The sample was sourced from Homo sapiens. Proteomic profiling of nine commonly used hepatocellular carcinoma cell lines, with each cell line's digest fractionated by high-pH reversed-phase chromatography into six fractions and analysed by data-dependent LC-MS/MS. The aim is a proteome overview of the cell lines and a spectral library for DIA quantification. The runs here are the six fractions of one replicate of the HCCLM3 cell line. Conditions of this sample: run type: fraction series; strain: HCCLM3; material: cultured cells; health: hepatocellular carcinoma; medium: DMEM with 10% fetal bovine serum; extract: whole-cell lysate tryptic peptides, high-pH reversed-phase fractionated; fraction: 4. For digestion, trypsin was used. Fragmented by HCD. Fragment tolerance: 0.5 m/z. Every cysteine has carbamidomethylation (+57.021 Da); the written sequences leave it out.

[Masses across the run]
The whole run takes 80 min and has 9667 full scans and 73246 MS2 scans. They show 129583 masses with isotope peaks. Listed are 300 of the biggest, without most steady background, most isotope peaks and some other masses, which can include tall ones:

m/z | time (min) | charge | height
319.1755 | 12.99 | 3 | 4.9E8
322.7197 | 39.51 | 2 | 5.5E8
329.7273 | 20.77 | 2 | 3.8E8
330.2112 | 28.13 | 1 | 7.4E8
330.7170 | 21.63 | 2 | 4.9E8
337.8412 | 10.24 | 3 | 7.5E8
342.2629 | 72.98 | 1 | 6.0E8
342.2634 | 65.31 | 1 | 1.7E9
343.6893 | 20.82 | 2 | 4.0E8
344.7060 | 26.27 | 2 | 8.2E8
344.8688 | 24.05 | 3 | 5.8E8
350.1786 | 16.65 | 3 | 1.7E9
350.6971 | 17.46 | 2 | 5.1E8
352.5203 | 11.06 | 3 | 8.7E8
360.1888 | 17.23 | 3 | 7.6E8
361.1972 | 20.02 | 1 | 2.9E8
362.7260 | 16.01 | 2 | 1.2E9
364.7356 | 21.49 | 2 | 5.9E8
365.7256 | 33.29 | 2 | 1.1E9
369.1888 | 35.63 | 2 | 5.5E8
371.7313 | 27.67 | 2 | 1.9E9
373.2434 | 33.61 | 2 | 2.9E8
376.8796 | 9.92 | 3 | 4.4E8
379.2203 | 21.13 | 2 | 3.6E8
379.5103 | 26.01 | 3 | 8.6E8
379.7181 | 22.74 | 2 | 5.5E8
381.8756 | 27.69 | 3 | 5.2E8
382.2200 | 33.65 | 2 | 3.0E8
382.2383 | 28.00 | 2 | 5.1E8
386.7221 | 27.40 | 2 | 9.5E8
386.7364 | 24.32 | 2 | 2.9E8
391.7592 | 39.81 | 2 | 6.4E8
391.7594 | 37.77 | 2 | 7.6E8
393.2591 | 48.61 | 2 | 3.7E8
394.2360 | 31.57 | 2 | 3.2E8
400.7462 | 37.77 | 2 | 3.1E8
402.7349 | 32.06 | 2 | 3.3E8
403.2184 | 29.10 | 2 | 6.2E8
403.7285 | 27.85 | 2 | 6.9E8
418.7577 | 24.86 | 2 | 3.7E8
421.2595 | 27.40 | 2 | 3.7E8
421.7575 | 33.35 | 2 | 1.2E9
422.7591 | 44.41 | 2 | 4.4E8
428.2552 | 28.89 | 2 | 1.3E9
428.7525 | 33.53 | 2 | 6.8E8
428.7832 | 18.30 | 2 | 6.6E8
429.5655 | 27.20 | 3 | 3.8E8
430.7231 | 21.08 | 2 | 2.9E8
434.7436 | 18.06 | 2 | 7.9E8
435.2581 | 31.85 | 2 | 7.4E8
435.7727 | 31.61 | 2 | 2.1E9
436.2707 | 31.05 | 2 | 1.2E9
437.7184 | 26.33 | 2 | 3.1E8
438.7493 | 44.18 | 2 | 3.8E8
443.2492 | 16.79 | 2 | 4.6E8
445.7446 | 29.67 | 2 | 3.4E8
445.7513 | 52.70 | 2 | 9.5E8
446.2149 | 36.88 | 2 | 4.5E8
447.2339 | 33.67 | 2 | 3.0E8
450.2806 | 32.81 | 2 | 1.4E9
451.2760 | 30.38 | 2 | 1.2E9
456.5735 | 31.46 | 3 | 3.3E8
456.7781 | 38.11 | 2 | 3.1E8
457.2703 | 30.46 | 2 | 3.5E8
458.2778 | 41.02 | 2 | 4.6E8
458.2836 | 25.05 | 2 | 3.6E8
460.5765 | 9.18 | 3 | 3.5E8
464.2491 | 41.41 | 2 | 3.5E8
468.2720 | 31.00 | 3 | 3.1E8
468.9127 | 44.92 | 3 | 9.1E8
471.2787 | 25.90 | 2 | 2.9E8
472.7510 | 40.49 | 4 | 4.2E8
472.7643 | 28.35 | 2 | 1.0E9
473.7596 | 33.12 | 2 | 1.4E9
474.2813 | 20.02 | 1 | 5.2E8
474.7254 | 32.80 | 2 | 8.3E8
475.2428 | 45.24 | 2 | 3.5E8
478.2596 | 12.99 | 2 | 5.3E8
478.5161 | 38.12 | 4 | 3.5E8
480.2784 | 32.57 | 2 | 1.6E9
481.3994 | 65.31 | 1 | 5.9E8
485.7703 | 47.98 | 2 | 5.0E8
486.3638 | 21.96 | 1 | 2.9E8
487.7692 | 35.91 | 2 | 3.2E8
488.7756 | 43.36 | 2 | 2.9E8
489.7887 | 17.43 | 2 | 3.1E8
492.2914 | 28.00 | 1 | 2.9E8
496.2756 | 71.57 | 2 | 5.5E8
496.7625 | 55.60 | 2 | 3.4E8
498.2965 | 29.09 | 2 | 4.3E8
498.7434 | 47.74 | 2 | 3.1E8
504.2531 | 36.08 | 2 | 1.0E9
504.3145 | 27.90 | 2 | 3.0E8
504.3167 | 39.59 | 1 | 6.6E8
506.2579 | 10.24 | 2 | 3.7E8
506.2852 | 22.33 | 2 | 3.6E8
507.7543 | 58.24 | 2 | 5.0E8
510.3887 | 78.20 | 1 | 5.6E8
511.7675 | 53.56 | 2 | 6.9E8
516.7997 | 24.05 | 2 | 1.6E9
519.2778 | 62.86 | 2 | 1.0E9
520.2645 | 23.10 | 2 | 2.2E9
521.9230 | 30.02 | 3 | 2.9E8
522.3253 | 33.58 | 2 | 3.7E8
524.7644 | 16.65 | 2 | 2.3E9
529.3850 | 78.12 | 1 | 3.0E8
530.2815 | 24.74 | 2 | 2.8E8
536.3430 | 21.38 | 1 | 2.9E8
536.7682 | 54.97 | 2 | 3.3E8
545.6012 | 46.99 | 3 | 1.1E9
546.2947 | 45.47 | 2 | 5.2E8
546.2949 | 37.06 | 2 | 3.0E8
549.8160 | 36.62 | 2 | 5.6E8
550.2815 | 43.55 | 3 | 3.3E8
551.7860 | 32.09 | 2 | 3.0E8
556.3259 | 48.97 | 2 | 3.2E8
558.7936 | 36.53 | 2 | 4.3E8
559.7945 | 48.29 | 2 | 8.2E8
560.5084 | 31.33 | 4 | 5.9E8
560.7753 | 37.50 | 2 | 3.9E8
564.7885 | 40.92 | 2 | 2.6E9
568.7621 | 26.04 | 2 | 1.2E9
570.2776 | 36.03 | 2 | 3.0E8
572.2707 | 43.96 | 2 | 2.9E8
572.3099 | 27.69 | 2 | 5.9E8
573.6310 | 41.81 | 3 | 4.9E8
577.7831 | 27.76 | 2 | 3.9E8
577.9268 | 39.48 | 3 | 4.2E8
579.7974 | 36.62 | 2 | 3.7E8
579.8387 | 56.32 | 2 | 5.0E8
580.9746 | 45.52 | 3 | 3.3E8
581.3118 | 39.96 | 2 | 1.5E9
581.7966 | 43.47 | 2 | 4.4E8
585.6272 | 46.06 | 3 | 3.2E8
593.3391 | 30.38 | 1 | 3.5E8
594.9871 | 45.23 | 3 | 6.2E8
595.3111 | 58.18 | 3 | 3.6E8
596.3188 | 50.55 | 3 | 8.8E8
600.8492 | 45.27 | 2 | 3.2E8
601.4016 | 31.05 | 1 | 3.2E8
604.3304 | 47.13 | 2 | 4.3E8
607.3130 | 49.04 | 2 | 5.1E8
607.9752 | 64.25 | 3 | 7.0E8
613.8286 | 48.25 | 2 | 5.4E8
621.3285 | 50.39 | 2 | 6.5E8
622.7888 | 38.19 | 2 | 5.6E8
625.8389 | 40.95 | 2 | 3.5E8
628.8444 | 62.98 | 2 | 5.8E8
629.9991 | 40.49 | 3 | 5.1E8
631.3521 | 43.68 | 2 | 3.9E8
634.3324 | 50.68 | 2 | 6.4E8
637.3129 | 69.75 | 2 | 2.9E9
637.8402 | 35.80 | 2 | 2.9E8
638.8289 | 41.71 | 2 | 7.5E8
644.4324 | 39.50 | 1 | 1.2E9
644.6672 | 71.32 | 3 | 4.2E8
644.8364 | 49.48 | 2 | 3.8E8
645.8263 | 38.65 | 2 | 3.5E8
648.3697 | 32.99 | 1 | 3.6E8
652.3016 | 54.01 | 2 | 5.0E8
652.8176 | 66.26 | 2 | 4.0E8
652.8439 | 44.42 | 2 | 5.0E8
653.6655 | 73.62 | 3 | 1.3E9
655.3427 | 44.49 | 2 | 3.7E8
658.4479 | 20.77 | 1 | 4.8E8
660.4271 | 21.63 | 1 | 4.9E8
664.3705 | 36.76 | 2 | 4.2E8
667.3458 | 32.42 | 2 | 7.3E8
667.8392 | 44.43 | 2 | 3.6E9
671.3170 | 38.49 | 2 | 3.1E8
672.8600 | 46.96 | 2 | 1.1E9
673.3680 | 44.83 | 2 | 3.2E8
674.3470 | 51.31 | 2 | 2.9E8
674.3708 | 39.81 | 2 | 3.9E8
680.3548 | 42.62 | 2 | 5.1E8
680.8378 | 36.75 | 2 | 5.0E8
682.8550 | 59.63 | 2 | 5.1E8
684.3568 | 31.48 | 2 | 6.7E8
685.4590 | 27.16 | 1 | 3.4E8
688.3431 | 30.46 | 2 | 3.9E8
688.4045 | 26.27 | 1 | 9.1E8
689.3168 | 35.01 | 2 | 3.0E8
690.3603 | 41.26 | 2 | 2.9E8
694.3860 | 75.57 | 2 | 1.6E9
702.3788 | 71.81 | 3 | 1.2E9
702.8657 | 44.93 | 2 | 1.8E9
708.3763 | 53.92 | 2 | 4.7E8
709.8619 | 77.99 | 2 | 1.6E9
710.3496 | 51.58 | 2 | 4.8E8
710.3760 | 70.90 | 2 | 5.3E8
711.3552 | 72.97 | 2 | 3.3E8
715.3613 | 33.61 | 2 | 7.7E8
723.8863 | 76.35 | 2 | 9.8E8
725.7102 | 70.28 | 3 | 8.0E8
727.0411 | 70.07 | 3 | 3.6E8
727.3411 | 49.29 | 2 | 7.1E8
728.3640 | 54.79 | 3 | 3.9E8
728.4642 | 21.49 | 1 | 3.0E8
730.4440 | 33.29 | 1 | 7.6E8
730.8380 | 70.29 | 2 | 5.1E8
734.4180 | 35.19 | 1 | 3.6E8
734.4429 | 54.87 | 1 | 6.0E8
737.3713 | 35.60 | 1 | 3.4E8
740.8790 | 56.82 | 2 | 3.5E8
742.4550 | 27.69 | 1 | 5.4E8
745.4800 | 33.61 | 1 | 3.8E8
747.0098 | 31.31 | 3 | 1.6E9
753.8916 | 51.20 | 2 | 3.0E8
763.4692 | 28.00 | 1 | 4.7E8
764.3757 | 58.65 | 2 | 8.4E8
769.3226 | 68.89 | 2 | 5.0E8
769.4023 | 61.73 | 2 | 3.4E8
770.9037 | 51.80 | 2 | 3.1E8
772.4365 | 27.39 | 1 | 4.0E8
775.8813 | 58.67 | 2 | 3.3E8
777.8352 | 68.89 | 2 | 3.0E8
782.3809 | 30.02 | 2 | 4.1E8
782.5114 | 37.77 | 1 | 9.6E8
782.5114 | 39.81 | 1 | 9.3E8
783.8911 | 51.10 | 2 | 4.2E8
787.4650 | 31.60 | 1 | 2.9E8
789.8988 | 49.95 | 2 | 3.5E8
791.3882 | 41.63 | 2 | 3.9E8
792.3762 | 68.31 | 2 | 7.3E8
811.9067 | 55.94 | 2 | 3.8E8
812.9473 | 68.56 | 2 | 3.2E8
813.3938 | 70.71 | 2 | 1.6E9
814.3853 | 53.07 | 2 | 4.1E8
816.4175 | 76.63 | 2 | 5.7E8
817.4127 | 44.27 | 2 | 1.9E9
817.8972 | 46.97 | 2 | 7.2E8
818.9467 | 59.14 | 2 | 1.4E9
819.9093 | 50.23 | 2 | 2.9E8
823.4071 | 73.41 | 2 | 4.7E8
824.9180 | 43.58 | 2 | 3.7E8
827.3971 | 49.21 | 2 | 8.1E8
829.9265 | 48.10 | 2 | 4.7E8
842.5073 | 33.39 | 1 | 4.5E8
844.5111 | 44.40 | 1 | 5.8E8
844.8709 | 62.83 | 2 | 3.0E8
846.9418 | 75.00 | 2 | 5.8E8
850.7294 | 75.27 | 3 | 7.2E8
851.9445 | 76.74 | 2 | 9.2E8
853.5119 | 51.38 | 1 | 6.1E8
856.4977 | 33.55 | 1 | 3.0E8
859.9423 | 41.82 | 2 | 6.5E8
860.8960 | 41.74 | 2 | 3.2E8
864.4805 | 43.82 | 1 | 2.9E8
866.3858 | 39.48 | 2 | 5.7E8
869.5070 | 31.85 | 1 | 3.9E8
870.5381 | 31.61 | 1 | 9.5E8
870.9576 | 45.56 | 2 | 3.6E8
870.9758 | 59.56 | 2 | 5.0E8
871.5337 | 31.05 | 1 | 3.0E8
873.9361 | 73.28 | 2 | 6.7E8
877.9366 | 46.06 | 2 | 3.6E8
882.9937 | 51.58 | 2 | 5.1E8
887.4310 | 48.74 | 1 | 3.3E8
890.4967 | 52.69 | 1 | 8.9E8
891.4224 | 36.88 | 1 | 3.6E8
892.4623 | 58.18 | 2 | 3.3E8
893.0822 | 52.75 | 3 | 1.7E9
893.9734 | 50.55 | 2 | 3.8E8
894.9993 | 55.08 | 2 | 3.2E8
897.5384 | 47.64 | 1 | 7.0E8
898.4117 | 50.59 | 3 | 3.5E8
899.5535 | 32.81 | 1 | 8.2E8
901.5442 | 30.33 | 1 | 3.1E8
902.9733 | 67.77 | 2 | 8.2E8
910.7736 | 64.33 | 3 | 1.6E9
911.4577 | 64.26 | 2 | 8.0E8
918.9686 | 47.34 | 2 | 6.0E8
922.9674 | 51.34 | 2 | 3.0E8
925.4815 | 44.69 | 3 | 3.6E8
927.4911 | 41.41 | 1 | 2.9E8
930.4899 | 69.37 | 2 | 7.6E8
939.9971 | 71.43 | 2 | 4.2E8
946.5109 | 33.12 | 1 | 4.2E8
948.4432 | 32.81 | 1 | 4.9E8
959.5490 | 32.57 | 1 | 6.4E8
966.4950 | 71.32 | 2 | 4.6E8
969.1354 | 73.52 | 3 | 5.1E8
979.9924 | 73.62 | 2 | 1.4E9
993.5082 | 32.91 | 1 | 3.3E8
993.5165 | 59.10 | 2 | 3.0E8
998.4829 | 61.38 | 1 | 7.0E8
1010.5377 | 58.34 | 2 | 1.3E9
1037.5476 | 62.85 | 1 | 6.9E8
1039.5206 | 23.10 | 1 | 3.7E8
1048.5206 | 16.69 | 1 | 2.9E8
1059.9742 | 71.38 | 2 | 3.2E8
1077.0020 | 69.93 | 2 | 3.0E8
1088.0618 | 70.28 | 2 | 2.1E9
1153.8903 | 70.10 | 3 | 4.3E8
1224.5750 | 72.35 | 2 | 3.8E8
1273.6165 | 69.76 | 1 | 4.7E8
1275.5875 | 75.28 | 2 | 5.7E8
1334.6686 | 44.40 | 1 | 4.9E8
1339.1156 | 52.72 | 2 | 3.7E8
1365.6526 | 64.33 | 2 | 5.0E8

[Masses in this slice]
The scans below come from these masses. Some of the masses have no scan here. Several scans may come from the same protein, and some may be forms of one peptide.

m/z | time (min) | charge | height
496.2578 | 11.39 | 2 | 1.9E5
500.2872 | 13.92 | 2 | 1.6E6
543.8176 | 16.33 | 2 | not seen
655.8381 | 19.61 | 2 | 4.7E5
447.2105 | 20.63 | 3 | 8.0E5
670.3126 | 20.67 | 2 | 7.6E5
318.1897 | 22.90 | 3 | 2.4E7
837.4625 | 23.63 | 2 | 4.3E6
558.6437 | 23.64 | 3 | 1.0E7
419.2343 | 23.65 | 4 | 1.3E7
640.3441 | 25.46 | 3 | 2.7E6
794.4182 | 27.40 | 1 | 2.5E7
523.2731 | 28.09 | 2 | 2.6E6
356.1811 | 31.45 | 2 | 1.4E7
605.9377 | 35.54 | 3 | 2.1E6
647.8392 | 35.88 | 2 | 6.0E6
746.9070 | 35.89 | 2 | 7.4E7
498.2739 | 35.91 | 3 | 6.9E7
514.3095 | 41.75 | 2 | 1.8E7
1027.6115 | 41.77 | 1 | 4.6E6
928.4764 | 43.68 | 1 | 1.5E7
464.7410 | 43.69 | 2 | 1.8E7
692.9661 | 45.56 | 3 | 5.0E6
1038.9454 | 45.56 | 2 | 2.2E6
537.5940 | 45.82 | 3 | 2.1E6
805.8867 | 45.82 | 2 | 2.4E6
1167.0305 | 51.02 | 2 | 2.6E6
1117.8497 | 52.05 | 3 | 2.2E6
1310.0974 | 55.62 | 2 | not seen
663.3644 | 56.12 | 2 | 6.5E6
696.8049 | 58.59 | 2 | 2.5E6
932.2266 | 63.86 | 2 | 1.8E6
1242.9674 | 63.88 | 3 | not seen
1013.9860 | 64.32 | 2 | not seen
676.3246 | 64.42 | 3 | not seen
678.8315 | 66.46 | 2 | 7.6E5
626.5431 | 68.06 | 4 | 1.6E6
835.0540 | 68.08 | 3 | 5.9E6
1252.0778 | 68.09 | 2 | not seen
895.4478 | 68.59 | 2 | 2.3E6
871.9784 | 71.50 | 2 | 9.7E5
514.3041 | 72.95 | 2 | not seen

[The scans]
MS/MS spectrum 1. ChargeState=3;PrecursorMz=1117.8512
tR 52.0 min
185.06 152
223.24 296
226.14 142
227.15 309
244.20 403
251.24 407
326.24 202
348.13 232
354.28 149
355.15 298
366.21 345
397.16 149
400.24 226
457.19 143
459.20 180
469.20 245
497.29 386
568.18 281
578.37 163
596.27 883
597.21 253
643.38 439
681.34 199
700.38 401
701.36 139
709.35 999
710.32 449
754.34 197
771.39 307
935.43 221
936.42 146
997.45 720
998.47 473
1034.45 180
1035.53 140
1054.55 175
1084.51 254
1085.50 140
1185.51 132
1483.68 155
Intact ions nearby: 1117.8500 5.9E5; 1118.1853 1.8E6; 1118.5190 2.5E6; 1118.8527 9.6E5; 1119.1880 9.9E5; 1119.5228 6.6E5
Ions assigned: {"709.35": "b6", "596.27": "b5", "997.45": "y10", "998.47": "y10 M+1", "710.32": "b6 M+1", "643.38": "y6", "251.24": "b2", "244.20": "y2", "700.38": "y7", "497.29": "b4", "366.21": "b3", "227.15": "y2-NH3", "771.39": "y8", "355.15": "y3-NH3 or b6 2+", "223.24": "a2", "1084.51": "y11", "597.21": "b5 M+1", "469.20": "a4", "348.13": "b3-H2O", "935.43": "b8", "681.34": "a6", "754.34": "y8-NH3", "459.20": "y4", "1034.45": "b9", "578.37": "b5-H2O", "1483.68": "y15", "354.28": "y3-H2O", "936.42": "b8 M+1", "226.14": "y2-H2O", "1035.53": "b9 M+1", "1085.50": "y11 M+1", "701.36": "y7 M+1", "1185.51": "y12"}
Sequence: HLDMVLPEVASSCGPSTSPSNTSPEAGPSSQPK
Probability correct: 0.99
Other possibilities: none found

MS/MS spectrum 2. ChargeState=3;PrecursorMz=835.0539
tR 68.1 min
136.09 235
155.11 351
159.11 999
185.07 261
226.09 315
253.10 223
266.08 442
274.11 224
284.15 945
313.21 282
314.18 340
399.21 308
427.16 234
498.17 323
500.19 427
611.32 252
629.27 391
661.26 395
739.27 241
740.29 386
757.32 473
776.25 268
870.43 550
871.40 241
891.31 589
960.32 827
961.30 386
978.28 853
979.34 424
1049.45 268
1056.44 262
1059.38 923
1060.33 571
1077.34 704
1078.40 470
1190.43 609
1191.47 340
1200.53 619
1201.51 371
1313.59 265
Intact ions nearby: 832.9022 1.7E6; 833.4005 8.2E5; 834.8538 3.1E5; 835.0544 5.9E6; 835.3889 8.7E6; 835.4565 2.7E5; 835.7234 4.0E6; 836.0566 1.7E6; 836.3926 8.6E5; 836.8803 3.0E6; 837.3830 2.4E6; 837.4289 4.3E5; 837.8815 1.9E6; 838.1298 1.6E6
Ions assigned: {"159.11": "W immonium", "284.15": "y2", "1059.38": "b9-H2O", "978.28": "b8", "960.32": "b8-H2O", "1077.34": "b9", "1200.53": "y10", "1190.43": "b10", "891.31": "b7", "1060.33": "b9-H2O M+1", "870.43": "y7", "757.32": "y6", "1078.40": "b9 M+1", "266.08": "y2-H2O", "500.19": "y4", "979.34": "b8 M+1", "661.26": "b5", "629.27": "y5", "740.29": "y6-NH3", "961.30": "b8-H2O M+1", "1201.51": "y10 M+1", "1191.47": "b10 M+1", "498.17": "b4", "399.21": "y3", "776.25": "b6", "1049.45": "a9", "1313.59": "y11", "1056.44": "y8", "611.32": "y5-H2O", "871.40": "y7 M+1", "739.27": "y6-H2O", "136.09": "Y immonium"}
Sequence: SLCHYDDSVLLGSWLQETDHK
Probability correct: 0.99
Other possibilities: none found

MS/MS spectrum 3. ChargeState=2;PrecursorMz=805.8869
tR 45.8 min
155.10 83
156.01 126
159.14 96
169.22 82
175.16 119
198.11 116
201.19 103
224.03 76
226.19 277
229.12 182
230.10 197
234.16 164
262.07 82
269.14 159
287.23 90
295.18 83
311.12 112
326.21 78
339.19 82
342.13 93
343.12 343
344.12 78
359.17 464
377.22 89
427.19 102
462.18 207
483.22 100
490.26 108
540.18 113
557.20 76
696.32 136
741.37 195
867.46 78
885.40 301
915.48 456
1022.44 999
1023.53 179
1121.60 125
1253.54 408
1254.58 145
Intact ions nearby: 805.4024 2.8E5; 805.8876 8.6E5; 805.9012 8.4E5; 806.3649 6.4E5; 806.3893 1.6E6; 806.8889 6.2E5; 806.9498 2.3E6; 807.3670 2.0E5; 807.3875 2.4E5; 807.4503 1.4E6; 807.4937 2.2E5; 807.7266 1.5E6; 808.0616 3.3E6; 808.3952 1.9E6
Ions assigned: {"1022.44": "y8", "915.48": "b8", "343.12": "b3", "462.18": "a4", "229.12": "b2", "1023.53": "y8 M+1", "696.32": "y5", "156.01": "y1", "1121.60": "y9", "540.18": "y4", "490.26": "b4", "201.19": "a2", "159.14": "W immonium", "342.13": "y2", "326.21": "b3-NH3"}
Sequence: LDNFVPNDRPTWH
Probability correct: 0.99
Other possibilities: none found

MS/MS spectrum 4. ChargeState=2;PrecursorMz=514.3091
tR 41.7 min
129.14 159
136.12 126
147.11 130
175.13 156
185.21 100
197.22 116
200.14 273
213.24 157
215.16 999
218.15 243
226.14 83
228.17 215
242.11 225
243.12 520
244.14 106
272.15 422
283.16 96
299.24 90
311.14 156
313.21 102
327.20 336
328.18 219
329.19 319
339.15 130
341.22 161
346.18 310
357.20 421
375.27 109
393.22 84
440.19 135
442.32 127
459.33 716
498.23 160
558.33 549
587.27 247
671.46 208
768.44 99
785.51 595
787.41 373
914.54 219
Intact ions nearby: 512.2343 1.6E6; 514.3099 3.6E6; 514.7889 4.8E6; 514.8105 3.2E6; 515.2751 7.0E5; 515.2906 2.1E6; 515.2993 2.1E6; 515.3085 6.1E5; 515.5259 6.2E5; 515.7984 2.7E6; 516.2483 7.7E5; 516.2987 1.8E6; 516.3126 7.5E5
Ions assigned: {"215.16": "a2", "459.33": "y4", "785.51": "y7", "558.33": "y5", "243.12": "b2", "357.20": "b3", "329.19": "a3", "346.18": "y3", "200.14": "y2-H2O", "218.15": "y2", "914.54": "y8", "671.46": "y6", "129.14": "y1-H2O", "339.15": "b3-H2O", "147.11": "y1", "442.32": "y4-NH3 or a4", "768.44": "y7-NH3", "393.22": "y7 2+", "226.14": "b2-NH3"}
Sequence: LENLVLQAK
Probability correct: 0.99
Other possibilities: none found

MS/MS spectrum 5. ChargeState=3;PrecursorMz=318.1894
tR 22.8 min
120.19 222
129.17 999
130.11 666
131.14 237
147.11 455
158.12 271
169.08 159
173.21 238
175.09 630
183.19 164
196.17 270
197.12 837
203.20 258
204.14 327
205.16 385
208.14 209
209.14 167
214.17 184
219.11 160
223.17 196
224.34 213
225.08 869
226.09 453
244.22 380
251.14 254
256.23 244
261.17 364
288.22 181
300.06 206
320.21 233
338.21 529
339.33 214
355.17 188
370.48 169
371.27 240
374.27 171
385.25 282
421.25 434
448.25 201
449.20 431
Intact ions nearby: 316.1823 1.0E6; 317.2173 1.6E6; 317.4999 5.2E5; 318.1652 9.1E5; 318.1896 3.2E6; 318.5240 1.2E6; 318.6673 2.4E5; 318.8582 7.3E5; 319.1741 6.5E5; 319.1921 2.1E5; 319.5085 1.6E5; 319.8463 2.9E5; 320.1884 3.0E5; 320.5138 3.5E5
Ions assigned: {"147.11": "y1", "251.14": "y4 2+", "371.27": "y3-NH3"}
Sequence: QEGHLLKK
Probability correct: 0.50
Other possibilities: PAGTPIGALR 0.10
The evidence is split between these peptides.

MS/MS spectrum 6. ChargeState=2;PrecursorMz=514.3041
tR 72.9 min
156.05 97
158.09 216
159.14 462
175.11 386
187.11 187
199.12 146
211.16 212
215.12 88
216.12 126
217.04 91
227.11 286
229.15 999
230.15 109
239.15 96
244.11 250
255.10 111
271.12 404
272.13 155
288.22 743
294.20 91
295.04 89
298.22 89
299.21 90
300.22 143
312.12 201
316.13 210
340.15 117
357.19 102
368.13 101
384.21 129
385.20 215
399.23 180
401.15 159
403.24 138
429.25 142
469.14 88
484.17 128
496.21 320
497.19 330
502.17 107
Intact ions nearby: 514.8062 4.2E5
Ions assigned: {"229.15": "y2", "288.22": "b3", "159.14": "a2", "385.20": "b4-H2O", "211.16": "y2-H2O", "187.11": "b2", "300.22": "y3", "403.24": "b4"}
Sequence: SVTDVIIAPL
Probability correct: 0.98
Other possibilities: none found

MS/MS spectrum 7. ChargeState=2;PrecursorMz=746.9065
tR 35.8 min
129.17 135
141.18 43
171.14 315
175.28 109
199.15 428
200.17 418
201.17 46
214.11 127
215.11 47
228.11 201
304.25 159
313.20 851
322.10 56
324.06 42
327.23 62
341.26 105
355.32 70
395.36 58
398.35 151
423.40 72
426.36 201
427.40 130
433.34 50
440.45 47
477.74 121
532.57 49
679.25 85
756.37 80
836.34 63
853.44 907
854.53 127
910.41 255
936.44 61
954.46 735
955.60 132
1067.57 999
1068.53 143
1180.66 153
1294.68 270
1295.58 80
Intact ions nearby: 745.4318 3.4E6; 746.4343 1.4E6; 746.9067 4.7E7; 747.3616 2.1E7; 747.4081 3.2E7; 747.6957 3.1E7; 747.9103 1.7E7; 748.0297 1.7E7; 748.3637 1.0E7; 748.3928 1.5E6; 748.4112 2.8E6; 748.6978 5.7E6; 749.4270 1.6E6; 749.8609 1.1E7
Ions assigned: {"1067.57": "y9", "853.44": "y7", "313.20": "b3", "954.46": "y8", "199.15": "b2", "171.14": "a2", "1294.68": "y11", "426.36": "b4", "304.25": "y2", "1180.66": "y10", "398.35": "a4", "1068.53": "y9 M+1", "955.60": "y8 M+1", "854.53": "y7 M+1", "477.74": "y8 2+", "175.28": "y1", "756.37": "y6", "1295.58": "y11 M+1", "836.34": "y7-NH3", "936.44": "y8-H2O", "433.34": "y3"}
Sequence: VVNIITPSHVEER
Probability correct: 0.99
Other possibilities: none found

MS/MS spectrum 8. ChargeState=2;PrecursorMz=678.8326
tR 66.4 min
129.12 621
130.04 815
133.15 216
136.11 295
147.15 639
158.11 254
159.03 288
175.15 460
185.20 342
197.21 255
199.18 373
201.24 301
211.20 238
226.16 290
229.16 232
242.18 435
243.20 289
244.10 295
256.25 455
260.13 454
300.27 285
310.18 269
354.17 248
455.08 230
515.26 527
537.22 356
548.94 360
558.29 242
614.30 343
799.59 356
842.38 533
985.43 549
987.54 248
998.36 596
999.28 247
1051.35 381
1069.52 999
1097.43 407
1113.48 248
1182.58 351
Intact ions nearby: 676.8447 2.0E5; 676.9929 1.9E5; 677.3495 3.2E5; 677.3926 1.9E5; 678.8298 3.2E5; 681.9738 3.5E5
Ions assigned: {"147.15": "y1", "129.12": "y1-H2O", "998.36": "b8", "985.43": "y8", "842.38": "b6", "515.26": "y5", "260.13": "y2", "242.18": "y2-H2O", "1097.43": "b9", "799.59": "y7", "614.30": "y10 2+", "244.10": "b2", "226.16": "b2-H2O", "159.03": "W immonium", "354.17": "b3-H2O", "1113.48": "y9", "999.28": "b8 M+1", "558.29": "b4"}
Sequence: ENQWFDVGVIK, carrying a sodium ion in place of a proton (+21.982 Da) at an undetermined site
Probability correct: 0.90
Other possibilities: none found

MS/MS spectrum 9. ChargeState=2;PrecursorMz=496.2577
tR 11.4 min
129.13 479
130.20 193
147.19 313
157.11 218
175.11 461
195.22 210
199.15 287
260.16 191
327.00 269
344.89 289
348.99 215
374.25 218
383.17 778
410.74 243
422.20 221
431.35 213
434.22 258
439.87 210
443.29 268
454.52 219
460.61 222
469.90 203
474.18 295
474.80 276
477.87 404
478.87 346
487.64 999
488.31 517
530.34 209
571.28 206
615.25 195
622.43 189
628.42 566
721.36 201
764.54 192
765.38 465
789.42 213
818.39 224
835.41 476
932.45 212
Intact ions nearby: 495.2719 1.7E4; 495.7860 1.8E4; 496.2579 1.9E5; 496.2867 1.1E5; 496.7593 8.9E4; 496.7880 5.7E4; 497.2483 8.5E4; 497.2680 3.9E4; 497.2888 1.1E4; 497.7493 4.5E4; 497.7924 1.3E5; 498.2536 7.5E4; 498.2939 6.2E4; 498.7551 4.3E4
Ions assigned: {"487.64": "precursor-H2O 2+", "129.13": "a1", "835.41": "y8", "175.11": "y1", "434.22": "y4", "818.39": "y8-NH3", "157.11": "y1-H2O", "789.42": "a8", "721.36": "y7", "615.25": "b6", "622.43": "y6"}
Sequence: RNVGMGTTR
Probability correct: 0.99
Other possibilities: none found

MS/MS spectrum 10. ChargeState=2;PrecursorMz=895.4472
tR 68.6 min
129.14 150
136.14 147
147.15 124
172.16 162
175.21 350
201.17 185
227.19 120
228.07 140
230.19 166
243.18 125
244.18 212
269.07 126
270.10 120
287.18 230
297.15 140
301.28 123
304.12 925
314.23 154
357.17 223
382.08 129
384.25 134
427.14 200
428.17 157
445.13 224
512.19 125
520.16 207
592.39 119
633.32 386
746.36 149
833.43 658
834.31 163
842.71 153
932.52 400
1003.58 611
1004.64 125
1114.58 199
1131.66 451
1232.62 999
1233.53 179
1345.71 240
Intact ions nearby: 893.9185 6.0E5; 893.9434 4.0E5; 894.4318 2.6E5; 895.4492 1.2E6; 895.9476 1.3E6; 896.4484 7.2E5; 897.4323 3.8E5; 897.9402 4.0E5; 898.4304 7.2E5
Ions assigned: {"1232.62": "y11", "304.12": "y2", "833.43": "y7", "1003.58": "y9", "1131.66": "y10", "932.52": "y8", "633.32": "y5", "175.21": "y1", "1345.71": "y12", "287.18": "y2-NH3", "445.13": "b5", "520.16": "y4", "427.14": "b5-H2O", "1114.58": "y10-NH3", "1233.53": "y11 M+1", "834.31": "y7 M+1", "746.36": "y6", "1004.64": "y9 M+1"}
Sequence: ASNGDITQAVSLLTDER
Probability correct: 0.99
Other possibilities: none found

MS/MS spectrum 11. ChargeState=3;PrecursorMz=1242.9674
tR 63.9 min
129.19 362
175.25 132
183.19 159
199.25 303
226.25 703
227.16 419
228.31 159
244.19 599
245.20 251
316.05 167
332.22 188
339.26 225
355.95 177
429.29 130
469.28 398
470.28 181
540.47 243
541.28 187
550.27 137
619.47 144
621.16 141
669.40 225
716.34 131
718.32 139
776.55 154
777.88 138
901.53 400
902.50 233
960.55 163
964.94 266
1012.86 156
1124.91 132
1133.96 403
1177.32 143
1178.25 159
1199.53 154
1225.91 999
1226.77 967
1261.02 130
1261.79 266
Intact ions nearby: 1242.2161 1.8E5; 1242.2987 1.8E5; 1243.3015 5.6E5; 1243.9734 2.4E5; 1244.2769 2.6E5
Ions assigned: {"1225.91": "y23 2+", "244.19": "y2", "1133.96": "y21 2+", "469.28": "y4", "129.19": "y1-H2O", "199.25": "a2", "964.94": "y18 2+", "540.47": "y5", "669.40": "y6", "1177.32": "y22 2+", "1261.02": "y24 2+"}
Sequence: LLEDSDSEDEAAPSPLQPALRPNPTAILDEAPKPK with an M+2 precursor
Probability correct: 0.90
Other possibilities: none found

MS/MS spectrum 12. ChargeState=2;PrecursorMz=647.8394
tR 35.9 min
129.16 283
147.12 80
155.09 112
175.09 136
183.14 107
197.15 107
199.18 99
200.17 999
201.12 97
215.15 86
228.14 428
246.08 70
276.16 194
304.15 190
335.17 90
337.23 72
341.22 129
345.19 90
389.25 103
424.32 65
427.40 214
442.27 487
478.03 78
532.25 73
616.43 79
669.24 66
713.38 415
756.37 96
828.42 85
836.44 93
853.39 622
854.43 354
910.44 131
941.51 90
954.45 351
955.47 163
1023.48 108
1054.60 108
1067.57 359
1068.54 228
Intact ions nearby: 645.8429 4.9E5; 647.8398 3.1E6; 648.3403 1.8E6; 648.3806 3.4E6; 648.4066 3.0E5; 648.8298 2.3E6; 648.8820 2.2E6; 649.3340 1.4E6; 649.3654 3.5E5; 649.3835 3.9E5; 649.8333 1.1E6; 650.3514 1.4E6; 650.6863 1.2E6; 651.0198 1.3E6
Relative to scan 7, this peptide measures about 198.13 Da lighter. The two peak together, so the shorter may have broken off the longer in the ion source. The peaks in common include that scan's y1, y2, y6, y7, y8, y8 2+ and y9. Shifted by that mass: scan 7's b4 to 228.14 (b2 here).
Ions assigned: {"200.17": "a2", "853.39": "y7", "442.27": "b4", "228.14": "b2", "1067.57": "y9", "854.43": "y7 M+1", "954.45": "y8", "1068.54": "y9 M+1", "427.40": "y7 2+", "304.15": "y2", "955.47": "y8 M+1", "175.09": "y1", "341.22": "b3", "756.37": "y6", "836.44": "y7-NH3", "335.17": "y5 2+", "478.03": "y8 2+", "532.25": "y4", "669.24": "y5", "424.32": "b4-H2O"}
Sequence: NIITPSHVEER
Probability correct: 0.99
Other possibilities: none found

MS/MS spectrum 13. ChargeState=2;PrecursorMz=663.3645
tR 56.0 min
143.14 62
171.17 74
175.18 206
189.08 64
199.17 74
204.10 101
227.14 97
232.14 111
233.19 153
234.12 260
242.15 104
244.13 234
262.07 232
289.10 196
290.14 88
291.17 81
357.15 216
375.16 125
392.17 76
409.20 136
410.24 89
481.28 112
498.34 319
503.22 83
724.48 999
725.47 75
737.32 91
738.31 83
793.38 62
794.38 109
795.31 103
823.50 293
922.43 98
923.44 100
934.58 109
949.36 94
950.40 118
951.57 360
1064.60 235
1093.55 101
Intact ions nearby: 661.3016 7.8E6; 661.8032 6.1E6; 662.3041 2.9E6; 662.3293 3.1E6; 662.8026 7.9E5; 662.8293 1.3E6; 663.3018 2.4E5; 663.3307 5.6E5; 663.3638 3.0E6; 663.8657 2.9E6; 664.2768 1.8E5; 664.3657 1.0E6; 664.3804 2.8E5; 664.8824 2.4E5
Ions assigned: {"724.48": "y6", "951.57": "y8", "498.34": "y4", "823.50": "y7", "234.12": "a2", "1064.60": "y9", "244.13": "b2-H2O", "262.07": "b2", "357.15": "b3-H2O", "175.18": "y1", "375.16": "b3", "481.28": "y4-NH3", "934.58": "y8-NH3", "503.22": "b4", "725.47": "y6 M+1"}
Sequence: CTIQVPEPILR
Probability correct: 0.99
Other possibilities: none found

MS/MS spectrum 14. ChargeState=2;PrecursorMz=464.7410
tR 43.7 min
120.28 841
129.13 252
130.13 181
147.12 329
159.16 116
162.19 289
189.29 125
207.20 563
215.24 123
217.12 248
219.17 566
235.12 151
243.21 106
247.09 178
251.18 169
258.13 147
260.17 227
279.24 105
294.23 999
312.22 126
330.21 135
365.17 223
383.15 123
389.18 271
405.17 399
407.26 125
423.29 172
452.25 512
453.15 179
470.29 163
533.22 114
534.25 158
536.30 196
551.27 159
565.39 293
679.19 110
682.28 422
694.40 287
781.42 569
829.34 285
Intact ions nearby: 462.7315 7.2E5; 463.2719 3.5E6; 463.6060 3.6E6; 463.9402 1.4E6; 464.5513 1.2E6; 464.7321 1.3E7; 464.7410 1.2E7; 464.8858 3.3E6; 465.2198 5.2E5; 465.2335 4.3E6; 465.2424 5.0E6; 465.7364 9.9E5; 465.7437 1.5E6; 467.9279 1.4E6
Ions assigned: {"294.23": "y2", "781.42": "y7", "207.20": "a2", "452.25": "y4", "147.12": "y1", "565.39": "y5", "694.40": "y6", "129.13": "y1-H2O", "217.12": "b2-H2O", "365.17": "y3", "536.30": "a5", "453.15": "y4 M+1", "235.12": "b2"}
Sequence: FSEISAFK
Probability correct: 0.99
Other possibilities: none found

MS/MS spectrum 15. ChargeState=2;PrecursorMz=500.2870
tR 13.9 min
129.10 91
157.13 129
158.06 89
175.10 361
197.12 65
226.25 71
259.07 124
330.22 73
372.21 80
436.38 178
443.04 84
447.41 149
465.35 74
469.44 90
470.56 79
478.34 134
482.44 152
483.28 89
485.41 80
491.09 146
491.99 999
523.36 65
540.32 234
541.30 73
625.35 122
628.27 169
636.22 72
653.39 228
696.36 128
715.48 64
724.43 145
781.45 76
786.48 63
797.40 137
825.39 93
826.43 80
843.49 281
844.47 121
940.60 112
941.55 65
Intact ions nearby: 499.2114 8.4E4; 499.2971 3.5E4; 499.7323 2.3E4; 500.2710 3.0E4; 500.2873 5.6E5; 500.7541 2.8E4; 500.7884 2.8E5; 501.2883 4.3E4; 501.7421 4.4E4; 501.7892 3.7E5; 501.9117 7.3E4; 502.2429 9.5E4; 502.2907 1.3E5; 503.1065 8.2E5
Ions assigned: {"175.10": "y1", "843.49": "y9", "540.32": "b6", "653.39": "b7", "628.27": "y6", "724.43": "b8", "157.13": "y1-H2O", "259.07": "y2-NH3", "625.35": "a7", "844.47": "y9 M+1", "825.39": "b9", "129.10": "a1", "372.21": "b4", "330.22": "y3-NH3", "541.30": "b6 M+1", "636.22": "b7-NH3", "197.12": "b2-NH3", "523.36": "b6-NH3", "715.48": "y7", "786.48": "y8"}
Sequence: RGASPALATR
Probability correct: 0.99
Other possibilities: none found

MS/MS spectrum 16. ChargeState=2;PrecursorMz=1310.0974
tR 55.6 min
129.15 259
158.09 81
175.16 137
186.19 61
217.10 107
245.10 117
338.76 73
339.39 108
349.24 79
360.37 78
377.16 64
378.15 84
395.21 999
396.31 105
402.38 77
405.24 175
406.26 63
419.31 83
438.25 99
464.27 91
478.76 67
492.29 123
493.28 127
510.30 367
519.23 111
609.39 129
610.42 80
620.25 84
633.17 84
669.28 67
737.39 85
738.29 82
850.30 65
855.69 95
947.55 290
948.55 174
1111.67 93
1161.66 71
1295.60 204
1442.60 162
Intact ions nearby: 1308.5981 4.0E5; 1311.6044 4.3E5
Ions assigned: {"395.21": "y3", "510.30": "y4", "947.55": "y8", "1295.60": "y11", "948.55": "y8 M+1", "1442.60": "y12", "175.16": "y1", "609.39": "y5", "493.28": "y4-NH3", "492.29": "y4-H2O", "396.31": "y3 M+1", "737.39": "y6", "378.15": "y3-NH3", "158.09": "y1-NH3", "850.30": "y7", "377.16": "y3-H2O"}
Sequence: EGKPFCNNETFGQYPLQVN(+0.98)GYR
Probability correct: 0.40
Other possibilities: none found

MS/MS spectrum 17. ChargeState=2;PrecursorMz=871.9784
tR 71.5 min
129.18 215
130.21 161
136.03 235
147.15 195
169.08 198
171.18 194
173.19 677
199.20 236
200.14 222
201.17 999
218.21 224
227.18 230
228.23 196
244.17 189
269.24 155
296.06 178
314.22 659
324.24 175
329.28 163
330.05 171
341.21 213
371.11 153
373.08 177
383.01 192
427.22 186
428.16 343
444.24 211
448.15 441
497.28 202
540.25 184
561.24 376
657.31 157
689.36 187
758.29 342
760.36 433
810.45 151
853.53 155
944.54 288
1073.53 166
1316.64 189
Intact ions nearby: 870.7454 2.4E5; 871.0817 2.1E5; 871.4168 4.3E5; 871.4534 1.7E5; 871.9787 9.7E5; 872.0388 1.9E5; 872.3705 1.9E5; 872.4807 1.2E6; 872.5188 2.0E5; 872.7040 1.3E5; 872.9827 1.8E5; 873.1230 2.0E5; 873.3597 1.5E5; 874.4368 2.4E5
Ions assigned: {"201.17": "b2", "173.19": "a2", "314.22": "b3", "448.15": "y4", "760.36": "y7", "561.24": "y5", "944.54": "y9", "218.21": "y2", "129.18": "y1-H2O", "147.15": "y1", "1316.64": "y12", "689.36": "y6", "427.22": "b4", "296.06": "b3-H2O", "1073.53": "y10", "329.28": "y3-H2O"}
Sequence: SLLLNEEALAQITEAK
Probability correct: 0.99
Other possibilities: none found

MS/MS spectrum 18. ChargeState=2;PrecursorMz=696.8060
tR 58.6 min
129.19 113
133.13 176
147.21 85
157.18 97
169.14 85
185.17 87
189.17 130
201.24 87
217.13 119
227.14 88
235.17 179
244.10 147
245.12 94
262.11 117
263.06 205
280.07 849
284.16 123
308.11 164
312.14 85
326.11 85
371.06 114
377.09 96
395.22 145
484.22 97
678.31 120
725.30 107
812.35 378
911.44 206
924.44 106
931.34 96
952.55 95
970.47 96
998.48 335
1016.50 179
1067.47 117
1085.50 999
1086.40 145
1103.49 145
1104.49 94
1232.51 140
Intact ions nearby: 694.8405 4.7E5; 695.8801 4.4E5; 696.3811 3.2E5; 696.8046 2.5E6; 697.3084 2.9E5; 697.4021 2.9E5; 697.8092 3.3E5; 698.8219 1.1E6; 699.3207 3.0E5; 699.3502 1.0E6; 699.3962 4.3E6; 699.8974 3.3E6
Ions assigned: {"1085.50": "y10", "280.07": "a2", "812.35": "y7", "998.48": "y9", "911.44": "y8", "133.13": "a1", "308.11": "b2", "395.22": "b3", "1086.40": "y10 M+1", "1232.51": "y11", "284.16": "y2", "1067.47": "y10-H2O", "371.06": "y3", "725.30": "y6", "484.22": "y4", "377.09": "b3-H2O"}
Sequence: CFSSVSLQLSQD with a sodium ion in place of a proton (+21.982 Da) (unlocalised)
Probability correct: 0.90
Other possibilities: none found

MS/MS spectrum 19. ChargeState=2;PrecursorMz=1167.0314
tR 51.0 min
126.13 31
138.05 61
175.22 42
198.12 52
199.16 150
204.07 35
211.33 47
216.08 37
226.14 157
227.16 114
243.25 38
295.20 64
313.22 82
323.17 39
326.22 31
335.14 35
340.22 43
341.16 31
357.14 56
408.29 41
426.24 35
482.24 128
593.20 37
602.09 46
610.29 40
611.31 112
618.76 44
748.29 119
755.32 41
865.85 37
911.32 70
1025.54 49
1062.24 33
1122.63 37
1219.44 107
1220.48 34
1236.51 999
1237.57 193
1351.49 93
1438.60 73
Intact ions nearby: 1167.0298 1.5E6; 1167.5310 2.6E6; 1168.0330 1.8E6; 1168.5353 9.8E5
Ions assigned: {"1236.51": "y9", "1237.57": "y9 M+1", "199.16": "a2", "482.24": "y3", "748.29": "y5", "227.16": "b2", "611.31": "y4", "1219.44": "y9-NH3", "1351.49": "y10", "1438.60": "y11", "911.32": "y6", "1025.54": "y7", "618.76": "y9 2+", "175.22": "y1", "593.20": "y4-H2O", "335.14": "y2", "1220.48": "y9-NH3 M+1"}
Sequence: ILENPQSLSDPNNYHEFCR
Probability correct: 0.99
Other possibilities: none found

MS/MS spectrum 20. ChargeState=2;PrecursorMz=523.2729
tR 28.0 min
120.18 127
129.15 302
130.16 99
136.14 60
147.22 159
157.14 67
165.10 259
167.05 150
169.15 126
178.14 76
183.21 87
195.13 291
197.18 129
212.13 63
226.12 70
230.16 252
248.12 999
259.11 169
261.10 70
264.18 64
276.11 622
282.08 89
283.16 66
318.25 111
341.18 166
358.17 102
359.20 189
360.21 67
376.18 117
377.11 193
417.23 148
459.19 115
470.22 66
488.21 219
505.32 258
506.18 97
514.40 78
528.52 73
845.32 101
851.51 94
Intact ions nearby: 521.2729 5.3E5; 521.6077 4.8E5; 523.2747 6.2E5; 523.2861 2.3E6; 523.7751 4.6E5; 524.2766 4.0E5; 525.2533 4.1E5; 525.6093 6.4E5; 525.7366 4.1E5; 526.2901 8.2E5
Ions assigned: {"129.15": "y1-H2O", "195.13": "b2", "147.22": "y1", "167.05": "a2", "417.23": "y4", "120.18": "F immonium", "318.25": "y3", "851.51": "y8", "282.08": "b3", "514.40": "precursor-H2O 2+", "178.14": "b2-NH3", "261.10": "y2", "264.18": "b3-H2O"}
Sequence: GHSFSLVGNK
Probability correct: 0.99
Other possibilities: none found

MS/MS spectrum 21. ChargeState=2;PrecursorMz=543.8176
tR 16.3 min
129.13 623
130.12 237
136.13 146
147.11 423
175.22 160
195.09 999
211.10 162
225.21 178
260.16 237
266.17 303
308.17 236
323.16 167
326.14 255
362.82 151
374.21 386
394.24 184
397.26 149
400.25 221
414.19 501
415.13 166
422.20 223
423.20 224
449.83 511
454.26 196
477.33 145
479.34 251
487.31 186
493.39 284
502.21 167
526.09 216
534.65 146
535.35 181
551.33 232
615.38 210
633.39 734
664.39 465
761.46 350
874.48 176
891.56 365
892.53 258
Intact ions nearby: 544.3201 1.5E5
Ions assigned: {"633.39": "y5", "129.13": "y1-H2O", "449.83": "y7 2+", "414.19": "b7 2+", "664.39": "b6", "147.11": "y1", "761.46": "y6", "493.39": "y8 2+", "326.14": "b3", "260.16": "y2", "308.17": "b3-H2O", "551.33": "b5", "423.20": "y3", "615.38": "y5-H2O", "454.26": "b4", "136.13": "Y immonium", "534.65": "precursor-H2O 2+"}
Sequence: TSHKPLYLK
Probability correct: 0.99
Other possibilities: none found

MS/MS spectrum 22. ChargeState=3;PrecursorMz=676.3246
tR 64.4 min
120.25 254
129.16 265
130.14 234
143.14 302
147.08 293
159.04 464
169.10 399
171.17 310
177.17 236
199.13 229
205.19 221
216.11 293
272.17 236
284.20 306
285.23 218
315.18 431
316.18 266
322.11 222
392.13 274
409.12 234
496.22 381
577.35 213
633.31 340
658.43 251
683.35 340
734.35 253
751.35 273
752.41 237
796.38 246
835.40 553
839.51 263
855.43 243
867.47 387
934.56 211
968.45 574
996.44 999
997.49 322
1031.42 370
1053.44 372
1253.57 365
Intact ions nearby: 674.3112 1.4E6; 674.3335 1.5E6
Ions assigned: {"996.44": "b9", "835.40": "y7", "496.22": "y4", "1031.42": "y9", "1253.57": "y11", "633.31": "y5", "997.49": "b9 M+1", "171.17": "b2", "143.14": "a2", "147.08": "y1", "392.13": "y3-NH3", "129.16": "y1-H2O", "120.25": "F immonium", "734.35": "y6", "855.43": "y15 2+", "409.12": "y3", "205.19": "y3 2+", "934.56": "y8"}
Sequence: LGFEDVIAEPVTTHSFDK, carrying a sodium ion in place of a proton (+21.982 Da) at an undetermined site
Probability correct: 0.90
Other possibilities: none found

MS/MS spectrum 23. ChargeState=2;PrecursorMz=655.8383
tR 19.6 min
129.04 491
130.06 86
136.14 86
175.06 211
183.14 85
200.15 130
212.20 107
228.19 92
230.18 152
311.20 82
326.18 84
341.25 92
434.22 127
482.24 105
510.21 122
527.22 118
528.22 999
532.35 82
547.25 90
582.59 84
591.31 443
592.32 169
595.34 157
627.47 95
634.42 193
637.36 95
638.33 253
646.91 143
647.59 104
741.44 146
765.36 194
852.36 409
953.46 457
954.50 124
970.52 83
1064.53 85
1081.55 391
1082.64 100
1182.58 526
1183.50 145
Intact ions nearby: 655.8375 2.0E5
Ions assigned: {"528.22": "b5-H2O", "1182.58": "y11", "953.46": "y9", "852.36": "y8", "1081.55": "y10", "175.06": "y1", "765.36": "y7", "634.42": "y6", "230.18": "b2", "1183.50": "y11 M+1", "646.91": "precursor-H2O 2+", "434.22": "y4", "954.50": "y9 M+1", "212.20": "b2-H2O", "1082.64": "y10 M+1", "341.25": "b3-NH3", "547.25": "y5", "1064.53": "y10-NH3", "532.35": "y10-H2O 2+"}
Sequence: KTQTSMSLGTTR
Probability correct: 0.99
Other possibilities: none found

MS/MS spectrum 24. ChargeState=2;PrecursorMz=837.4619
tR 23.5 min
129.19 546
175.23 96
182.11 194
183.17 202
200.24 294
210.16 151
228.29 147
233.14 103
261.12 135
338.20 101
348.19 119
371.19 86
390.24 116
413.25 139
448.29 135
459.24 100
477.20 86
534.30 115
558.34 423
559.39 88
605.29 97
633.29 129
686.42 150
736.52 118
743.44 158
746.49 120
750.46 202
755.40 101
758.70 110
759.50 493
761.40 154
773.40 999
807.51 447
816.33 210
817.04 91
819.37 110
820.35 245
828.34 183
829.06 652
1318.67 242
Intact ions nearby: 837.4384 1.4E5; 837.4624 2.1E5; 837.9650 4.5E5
Ions assigned: {"773.40": "y14 2+", "129.19": "y1-H2O", "558.34": "y5", "200.24": "a2", "1318.67": "y12", "828.34": "precursor-H2O 2+", "210.16": "b2-H2O", "686.42": "y6", "228.29": "b2", "261.12": "y2", "348.19": "y3", "338.20": "b3-H2O", "559.39": "y5 M+1"}
Sequence: QVKPDGTYVKPLSNK
Probability correct: 0.99
Other possibilities: none found

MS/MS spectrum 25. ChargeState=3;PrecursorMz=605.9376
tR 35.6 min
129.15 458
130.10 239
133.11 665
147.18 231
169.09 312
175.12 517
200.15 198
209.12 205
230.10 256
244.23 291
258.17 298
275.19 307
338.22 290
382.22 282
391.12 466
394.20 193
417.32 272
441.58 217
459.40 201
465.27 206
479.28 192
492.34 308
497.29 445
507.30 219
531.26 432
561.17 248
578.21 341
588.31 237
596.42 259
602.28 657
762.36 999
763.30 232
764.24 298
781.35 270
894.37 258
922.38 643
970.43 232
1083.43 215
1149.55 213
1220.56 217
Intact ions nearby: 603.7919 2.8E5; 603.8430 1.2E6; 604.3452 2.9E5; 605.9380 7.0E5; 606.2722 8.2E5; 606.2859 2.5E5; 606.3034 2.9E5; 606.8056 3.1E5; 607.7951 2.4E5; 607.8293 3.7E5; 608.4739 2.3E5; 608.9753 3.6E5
Ions assigned: {"762.36": "y6", "133.11": "a1", "602.28": "y5", "922.38": "y7", "175.12": "y1", "391.12": "b7 2+", "531.26": "y4", "578.21": "b5-H2O", "275.19": "b2", "417.32": "y3", "781.35": "b7", "894.37": "b8", "230.10": "b4 2+", "763.30": "y6 M+1", "1220.56": "y10", "1149.55": "y9", "209.12": "y3 2+"}
Sequence: CNLAHANLCCANLER
Probability correct: 0.99
Other possibilities: none found

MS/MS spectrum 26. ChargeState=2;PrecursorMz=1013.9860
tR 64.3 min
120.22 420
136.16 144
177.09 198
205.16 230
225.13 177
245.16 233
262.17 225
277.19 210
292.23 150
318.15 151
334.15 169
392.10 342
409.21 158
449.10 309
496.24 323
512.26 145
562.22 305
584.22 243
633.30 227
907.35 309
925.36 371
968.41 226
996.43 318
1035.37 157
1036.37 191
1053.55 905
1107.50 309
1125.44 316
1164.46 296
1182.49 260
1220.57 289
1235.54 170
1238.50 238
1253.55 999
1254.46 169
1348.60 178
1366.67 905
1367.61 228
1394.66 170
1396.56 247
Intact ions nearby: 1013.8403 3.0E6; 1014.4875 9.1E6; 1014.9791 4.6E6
The same neutral mass as scan 22, at another charge and at about the same time. The peaks in common include that scan's b9, y3, y4, y5 and y11.
Ions assigned: {"1253.55": "y11", "1366.67": "y12", "120.22": "F immonium", "496.24": "y4", "996.43": "b9", "562.22": "b5", "1182.49": "y10", "245.16": "y2-NH3", "1367.61": "y12 M+1", "633.30": "y5", "968.41": "a9", "262.17": "y2", "1348.60": "y12-H2O", "1235.54": "y11-H2O", "1394.66": "b13", "1254.46": "y11 M+1", "409.21": "y3", "318.15": "b3"}
Sequence: LGFEDVIAEPVTTHSFDK with a sodium ion in place of a proton (+21.982 Da) (unlocalised)
Probability correct: 0.90
Other possibilities: none found

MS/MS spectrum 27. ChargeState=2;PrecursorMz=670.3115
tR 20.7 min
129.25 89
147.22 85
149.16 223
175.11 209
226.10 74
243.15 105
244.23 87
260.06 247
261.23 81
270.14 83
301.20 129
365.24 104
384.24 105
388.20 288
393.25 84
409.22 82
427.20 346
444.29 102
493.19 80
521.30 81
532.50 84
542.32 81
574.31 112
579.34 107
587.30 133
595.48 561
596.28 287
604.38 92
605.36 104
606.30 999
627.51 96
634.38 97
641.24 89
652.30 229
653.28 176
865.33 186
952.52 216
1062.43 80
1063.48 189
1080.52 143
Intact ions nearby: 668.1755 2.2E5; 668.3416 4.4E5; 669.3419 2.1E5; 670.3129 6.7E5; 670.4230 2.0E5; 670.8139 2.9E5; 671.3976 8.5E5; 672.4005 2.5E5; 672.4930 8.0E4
Ions assigned: {"388.20": "b3 or y4", "260.06": "b2", "652.30": "b6-NH3", "952.52": "y9", "1063.48": "y10-NH3", "865.33": "y8", "1080.52": "y10", "301.20": "y3", "574.31": "y5", "243.15": "b2-NH3", "244.23": "y2", "147.22": "y1", "226.10": "y2-H2O"}
Sequence: MQQSGHPWSGPK
Probability correct: 0.99
Other possibilities: none found

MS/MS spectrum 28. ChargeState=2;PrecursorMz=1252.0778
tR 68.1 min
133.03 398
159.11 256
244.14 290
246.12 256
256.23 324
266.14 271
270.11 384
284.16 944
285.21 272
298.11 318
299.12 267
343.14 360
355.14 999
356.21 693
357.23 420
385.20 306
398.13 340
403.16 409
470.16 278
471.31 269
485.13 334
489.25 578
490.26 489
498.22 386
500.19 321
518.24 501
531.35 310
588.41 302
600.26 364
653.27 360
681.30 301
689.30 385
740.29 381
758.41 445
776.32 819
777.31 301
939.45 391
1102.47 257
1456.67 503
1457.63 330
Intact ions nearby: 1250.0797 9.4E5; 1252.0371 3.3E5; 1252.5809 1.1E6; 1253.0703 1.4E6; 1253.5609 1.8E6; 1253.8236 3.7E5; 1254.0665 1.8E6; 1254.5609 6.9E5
Same neutral mass as scan 2, in a different charge state and at about the same time. Shared peaks include scan 2's b4, b6, y2 and y4.
Ions assigned: {"284.16": "y2", "776.32": "b6", "758.41": "b6-H2O", "498.22": "b4", "343.14": "b3-H2O", "500.19": "y4", "777.31": "b6 M+1", "470.16": "a4", "266.14": "y2-H2O", "159.11": "W immonium"}
Sequence: SLCHYDDSVLLGSWLQETDHK
Probability correct: 0.90
Other possibilities: none found

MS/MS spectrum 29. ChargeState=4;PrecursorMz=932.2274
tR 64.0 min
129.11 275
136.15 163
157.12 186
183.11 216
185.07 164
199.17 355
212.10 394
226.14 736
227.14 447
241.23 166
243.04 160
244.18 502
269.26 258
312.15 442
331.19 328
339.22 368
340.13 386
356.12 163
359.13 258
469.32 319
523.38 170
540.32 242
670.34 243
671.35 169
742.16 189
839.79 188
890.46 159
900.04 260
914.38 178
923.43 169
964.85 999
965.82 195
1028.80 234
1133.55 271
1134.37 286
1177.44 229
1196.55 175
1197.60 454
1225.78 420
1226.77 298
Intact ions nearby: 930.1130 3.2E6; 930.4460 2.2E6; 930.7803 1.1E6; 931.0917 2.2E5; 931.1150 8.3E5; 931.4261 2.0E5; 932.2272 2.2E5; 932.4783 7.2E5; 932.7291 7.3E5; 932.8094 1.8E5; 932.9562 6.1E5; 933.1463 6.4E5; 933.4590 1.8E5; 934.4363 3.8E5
Ions assigned: {"964.85": "y18 2+", "226.14": "y2-H2O", "244.18": "y2", "1225.78": "y23 2+", "199.17": "a2", "469.32": "y4", "129.11": "y1-H2O", "1133.55": "b10 or y21 2+", "540.32": "y5", "1028.80": "y19 2+", "1177.44": "y22 2+", "523.38": "y5-NH3", "356.12": "b3", "890.46": "b17-H2O 2+"}
Sequence: LLEDSDSEDEAAPSPLQPALRPNPTAILDEAPKPK with an M+1 precursor
Probability correct: 0.90
Other possibilities: none found

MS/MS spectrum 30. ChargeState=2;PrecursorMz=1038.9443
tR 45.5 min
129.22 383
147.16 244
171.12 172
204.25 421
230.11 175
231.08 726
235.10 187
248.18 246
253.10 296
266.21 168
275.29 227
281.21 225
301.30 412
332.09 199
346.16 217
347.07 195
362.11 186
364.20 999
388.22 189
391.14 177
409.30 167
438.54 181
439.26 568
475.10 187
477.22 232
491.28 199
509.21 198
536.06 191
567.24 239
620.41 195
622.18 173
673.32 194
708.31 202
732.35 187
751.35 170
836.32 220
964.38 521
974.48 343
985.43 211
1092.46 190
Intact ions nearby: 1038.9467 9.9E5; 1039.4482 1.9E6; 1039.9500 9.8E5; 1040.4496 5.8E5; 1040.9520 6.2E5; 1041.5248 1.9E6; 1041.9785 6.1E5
Ions assigned: {"364.20": "y3", "964.38": "b8", "204.25": "y2", "129.22": "y1-H2O", "248.18": "b2-H2O", "147.16": "y1", "567.24": "b5", "477.22": "y4", "346.16": "y3-H2O", "985.43": "y8", "620.41": "b10 2+", "1092.46": "b9", "751.35": "y6", "266.21": "b2"}
Sequence: KHDADSFYQFSCNICGK
Probability correct: 0.99
Other possibilities: none found

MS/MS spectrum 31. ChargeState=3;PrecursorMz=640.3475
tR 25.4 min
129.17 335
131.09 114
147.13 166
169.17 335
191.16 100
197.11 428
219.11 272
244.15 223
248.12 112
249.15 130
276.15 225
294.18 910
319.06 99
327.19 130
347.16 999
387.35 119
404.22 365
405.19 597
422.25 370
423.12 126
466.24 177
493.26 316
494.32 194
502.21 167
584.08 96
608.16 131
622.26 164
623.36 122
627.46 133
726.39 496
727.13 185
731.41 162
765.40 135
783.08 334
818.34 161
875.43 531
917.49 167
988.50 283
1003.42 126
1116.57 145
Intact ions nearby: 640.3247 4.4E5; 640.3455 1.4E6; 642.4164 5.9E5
Ions assigned: {"726.39": "y13 2+", "129.17": "y1-H2O", "783.08": "y14 2+", "493.26": "b10-H2O 2+ or b10-NH3 2+", "988.50": "y9", "244.15": "y2", "466.24": "b9 2+", "917.49": "y8", "502.21": "b10 2+", "147.13": "y1", "731.41": "y6", "1116.57": "y10", "627.46": "y11 2+", "327.19": "a4", "131.09": "a2"}
Sequence: SAPVIPTHQASVTTERPK
Probability correct: 0.99
Other possibilities: none found

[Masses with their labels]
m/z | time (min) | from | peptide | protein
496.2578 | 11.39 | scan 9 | RNVGMGTTR | CLASP1
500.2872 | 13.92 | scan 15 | RGASPALATR | MROH1
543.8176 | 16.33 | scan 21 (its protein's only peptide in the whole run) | TSHKPLYLK | ZMIZ2 (rests on one peptide)
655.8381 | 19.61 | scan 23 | KTQTSMSLGTTR | MLKL
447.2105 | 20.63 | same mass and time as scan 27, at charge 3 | MQQSGHPWSGPK | EHHADH
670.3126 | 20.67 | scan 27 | MQQSGHPWSGPK | EHHADH
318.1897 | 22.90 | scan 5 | QEGHLLKK (only a guess) | OSBPL7, if the peptide is right
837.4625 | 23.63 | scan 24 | QVKPDGTYVKPLSNK | ACOX1
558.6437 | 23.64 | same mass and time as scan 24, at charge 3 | QVKPDGTYVKPLSNK | ACOX1
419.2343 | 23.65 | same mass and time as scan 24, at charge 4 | QVKPDGTYVKPLSNK | ACOX1
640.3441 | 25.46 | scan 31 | SAPVIPTHQASVTTERPK | OSBPL7
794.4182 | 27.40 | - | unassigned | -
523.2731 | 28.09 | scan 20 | GHSFSLVGNK | HCFC1
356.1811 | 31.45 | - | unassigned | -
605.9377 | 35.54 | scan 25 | CNLAHANLCCANLER | KCTD9
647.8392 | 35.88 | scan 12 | NIITPSHVEER | KYNU
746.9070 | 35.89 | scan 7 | VVNIITPSHVEER | KYNU
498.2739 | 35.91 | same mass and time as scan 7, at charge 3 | VVNIITPSHVEER | KYNU
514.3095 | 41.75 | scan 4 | LENLVLQAK | DHX30
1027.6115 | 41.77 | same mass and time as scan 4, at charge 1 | LENLVLQAK | DHX30
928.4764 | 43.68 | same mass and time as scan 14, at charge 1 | FSEISAFK | HCFC1
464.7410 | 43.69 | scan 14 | FSEISAFK | HCFC1
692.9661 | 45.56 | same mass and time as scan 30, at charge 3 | KHDADSFYQFSCNICGK | ZFP91
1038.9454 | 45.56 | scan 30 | KHDADSFYQFSCNICGK | ZFP91
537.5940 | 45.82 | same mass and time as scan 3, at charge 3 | LDNFVPNDRPTWH | EBP
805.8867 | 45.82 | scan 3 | LDNFVPNDRPTWH | EBP
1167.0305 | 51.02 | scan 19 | ILENPQSLSDPNNYHEFCR | XPO7
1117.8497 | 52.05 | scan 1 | HLDMVLPEVASSCGPSTSPSNTSPEAGPSSQPK | IP6K1
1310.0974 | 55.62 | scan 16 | EGKPFCNNETFGQYPLQVN(+0.98)GYR (only a guess) | USP28, if the peptide is right
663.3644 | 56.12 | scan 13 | CTIQVPEPILR | DHX30
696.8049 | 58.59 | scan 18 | CFSSVSLQLSQD plus a sodium ion in place of a proton (+21.982 Da), site not determined | CAV2
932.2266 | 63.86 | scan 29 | LLEDSDSEDEAAPSPLQPALRPNPTAILDEAPKPK with an M+1 precursor | YJU2
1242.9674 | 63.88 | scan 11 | LLEDSDSEDEAAPSPLQPALRPNPTAILDEAPKPK with an M+2 precursor | YJU2
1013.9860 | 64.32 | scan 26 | LGFEDVIAEPVTTHSFDK + a sodium ion in place of a proton (+21.982 Da) (site open) | CAV2
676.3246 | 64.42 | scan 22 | LGFEDVIAEPVTTHSFDK and a sodium ion in place of a proton (+21.982 Da), position not fixed by the fragments | CAV2
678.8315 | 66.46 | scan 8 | ENQWFDVGVIK, carrying a sodium ion in place of a proton (+21.982 Da) at an undetermined site | HCFC1
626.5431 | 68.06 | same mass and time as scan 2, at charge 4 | SLCHYDDSVLLGSWLQETDHK | HEATR5B
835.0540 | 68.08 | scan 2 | SLCHYDDSVLLGSWLQETDHK | HEATR5B
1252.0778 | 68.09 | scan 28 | SLCHYDDSVLLGSWLQETDHK | HEATR5B
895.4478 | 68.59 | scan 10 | ASNGDITQAVSLLTDER | USP28
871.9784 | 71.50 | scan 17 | SLLLNEEALAQITEAK | HEATR5B
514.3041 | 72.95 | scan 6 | SVTDVIIAPL | CAV2

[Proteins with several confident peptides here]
- Scans 2, 17 and 28: 2 peptides of HEAT repeat-containing protein 5B (HEATR5B, Q9P2D3). These scans cover residues 6-21 and 716-736 of its 2071 residues.
- Scans 4 and 13: 2 peptides of ATP-dependent RNA helicase DHX30 (DHX30, Q7L2E3). These scans cover residues 346-356 and 816-824 of its 1194 residues.
- Scans 6, 18, 22 and 26: 3 peptides of Caveolin-2 (CAV2, P51636). These scans cover residues 51-68, 135-144 and 151-162 of its 162 residues.
- Scans 7 and 12: 2 peptides of Kynureninase (KYNU, Q16719). These scans cover residues 387-399 of its 465 residues.
- Scans 8, 14 and 20: 3 peptides of Host cell factor 1 (HCFC1, P51610). These scans cover residues 139-148, 1809-1819 and 1877-1884 of its 2035 residues.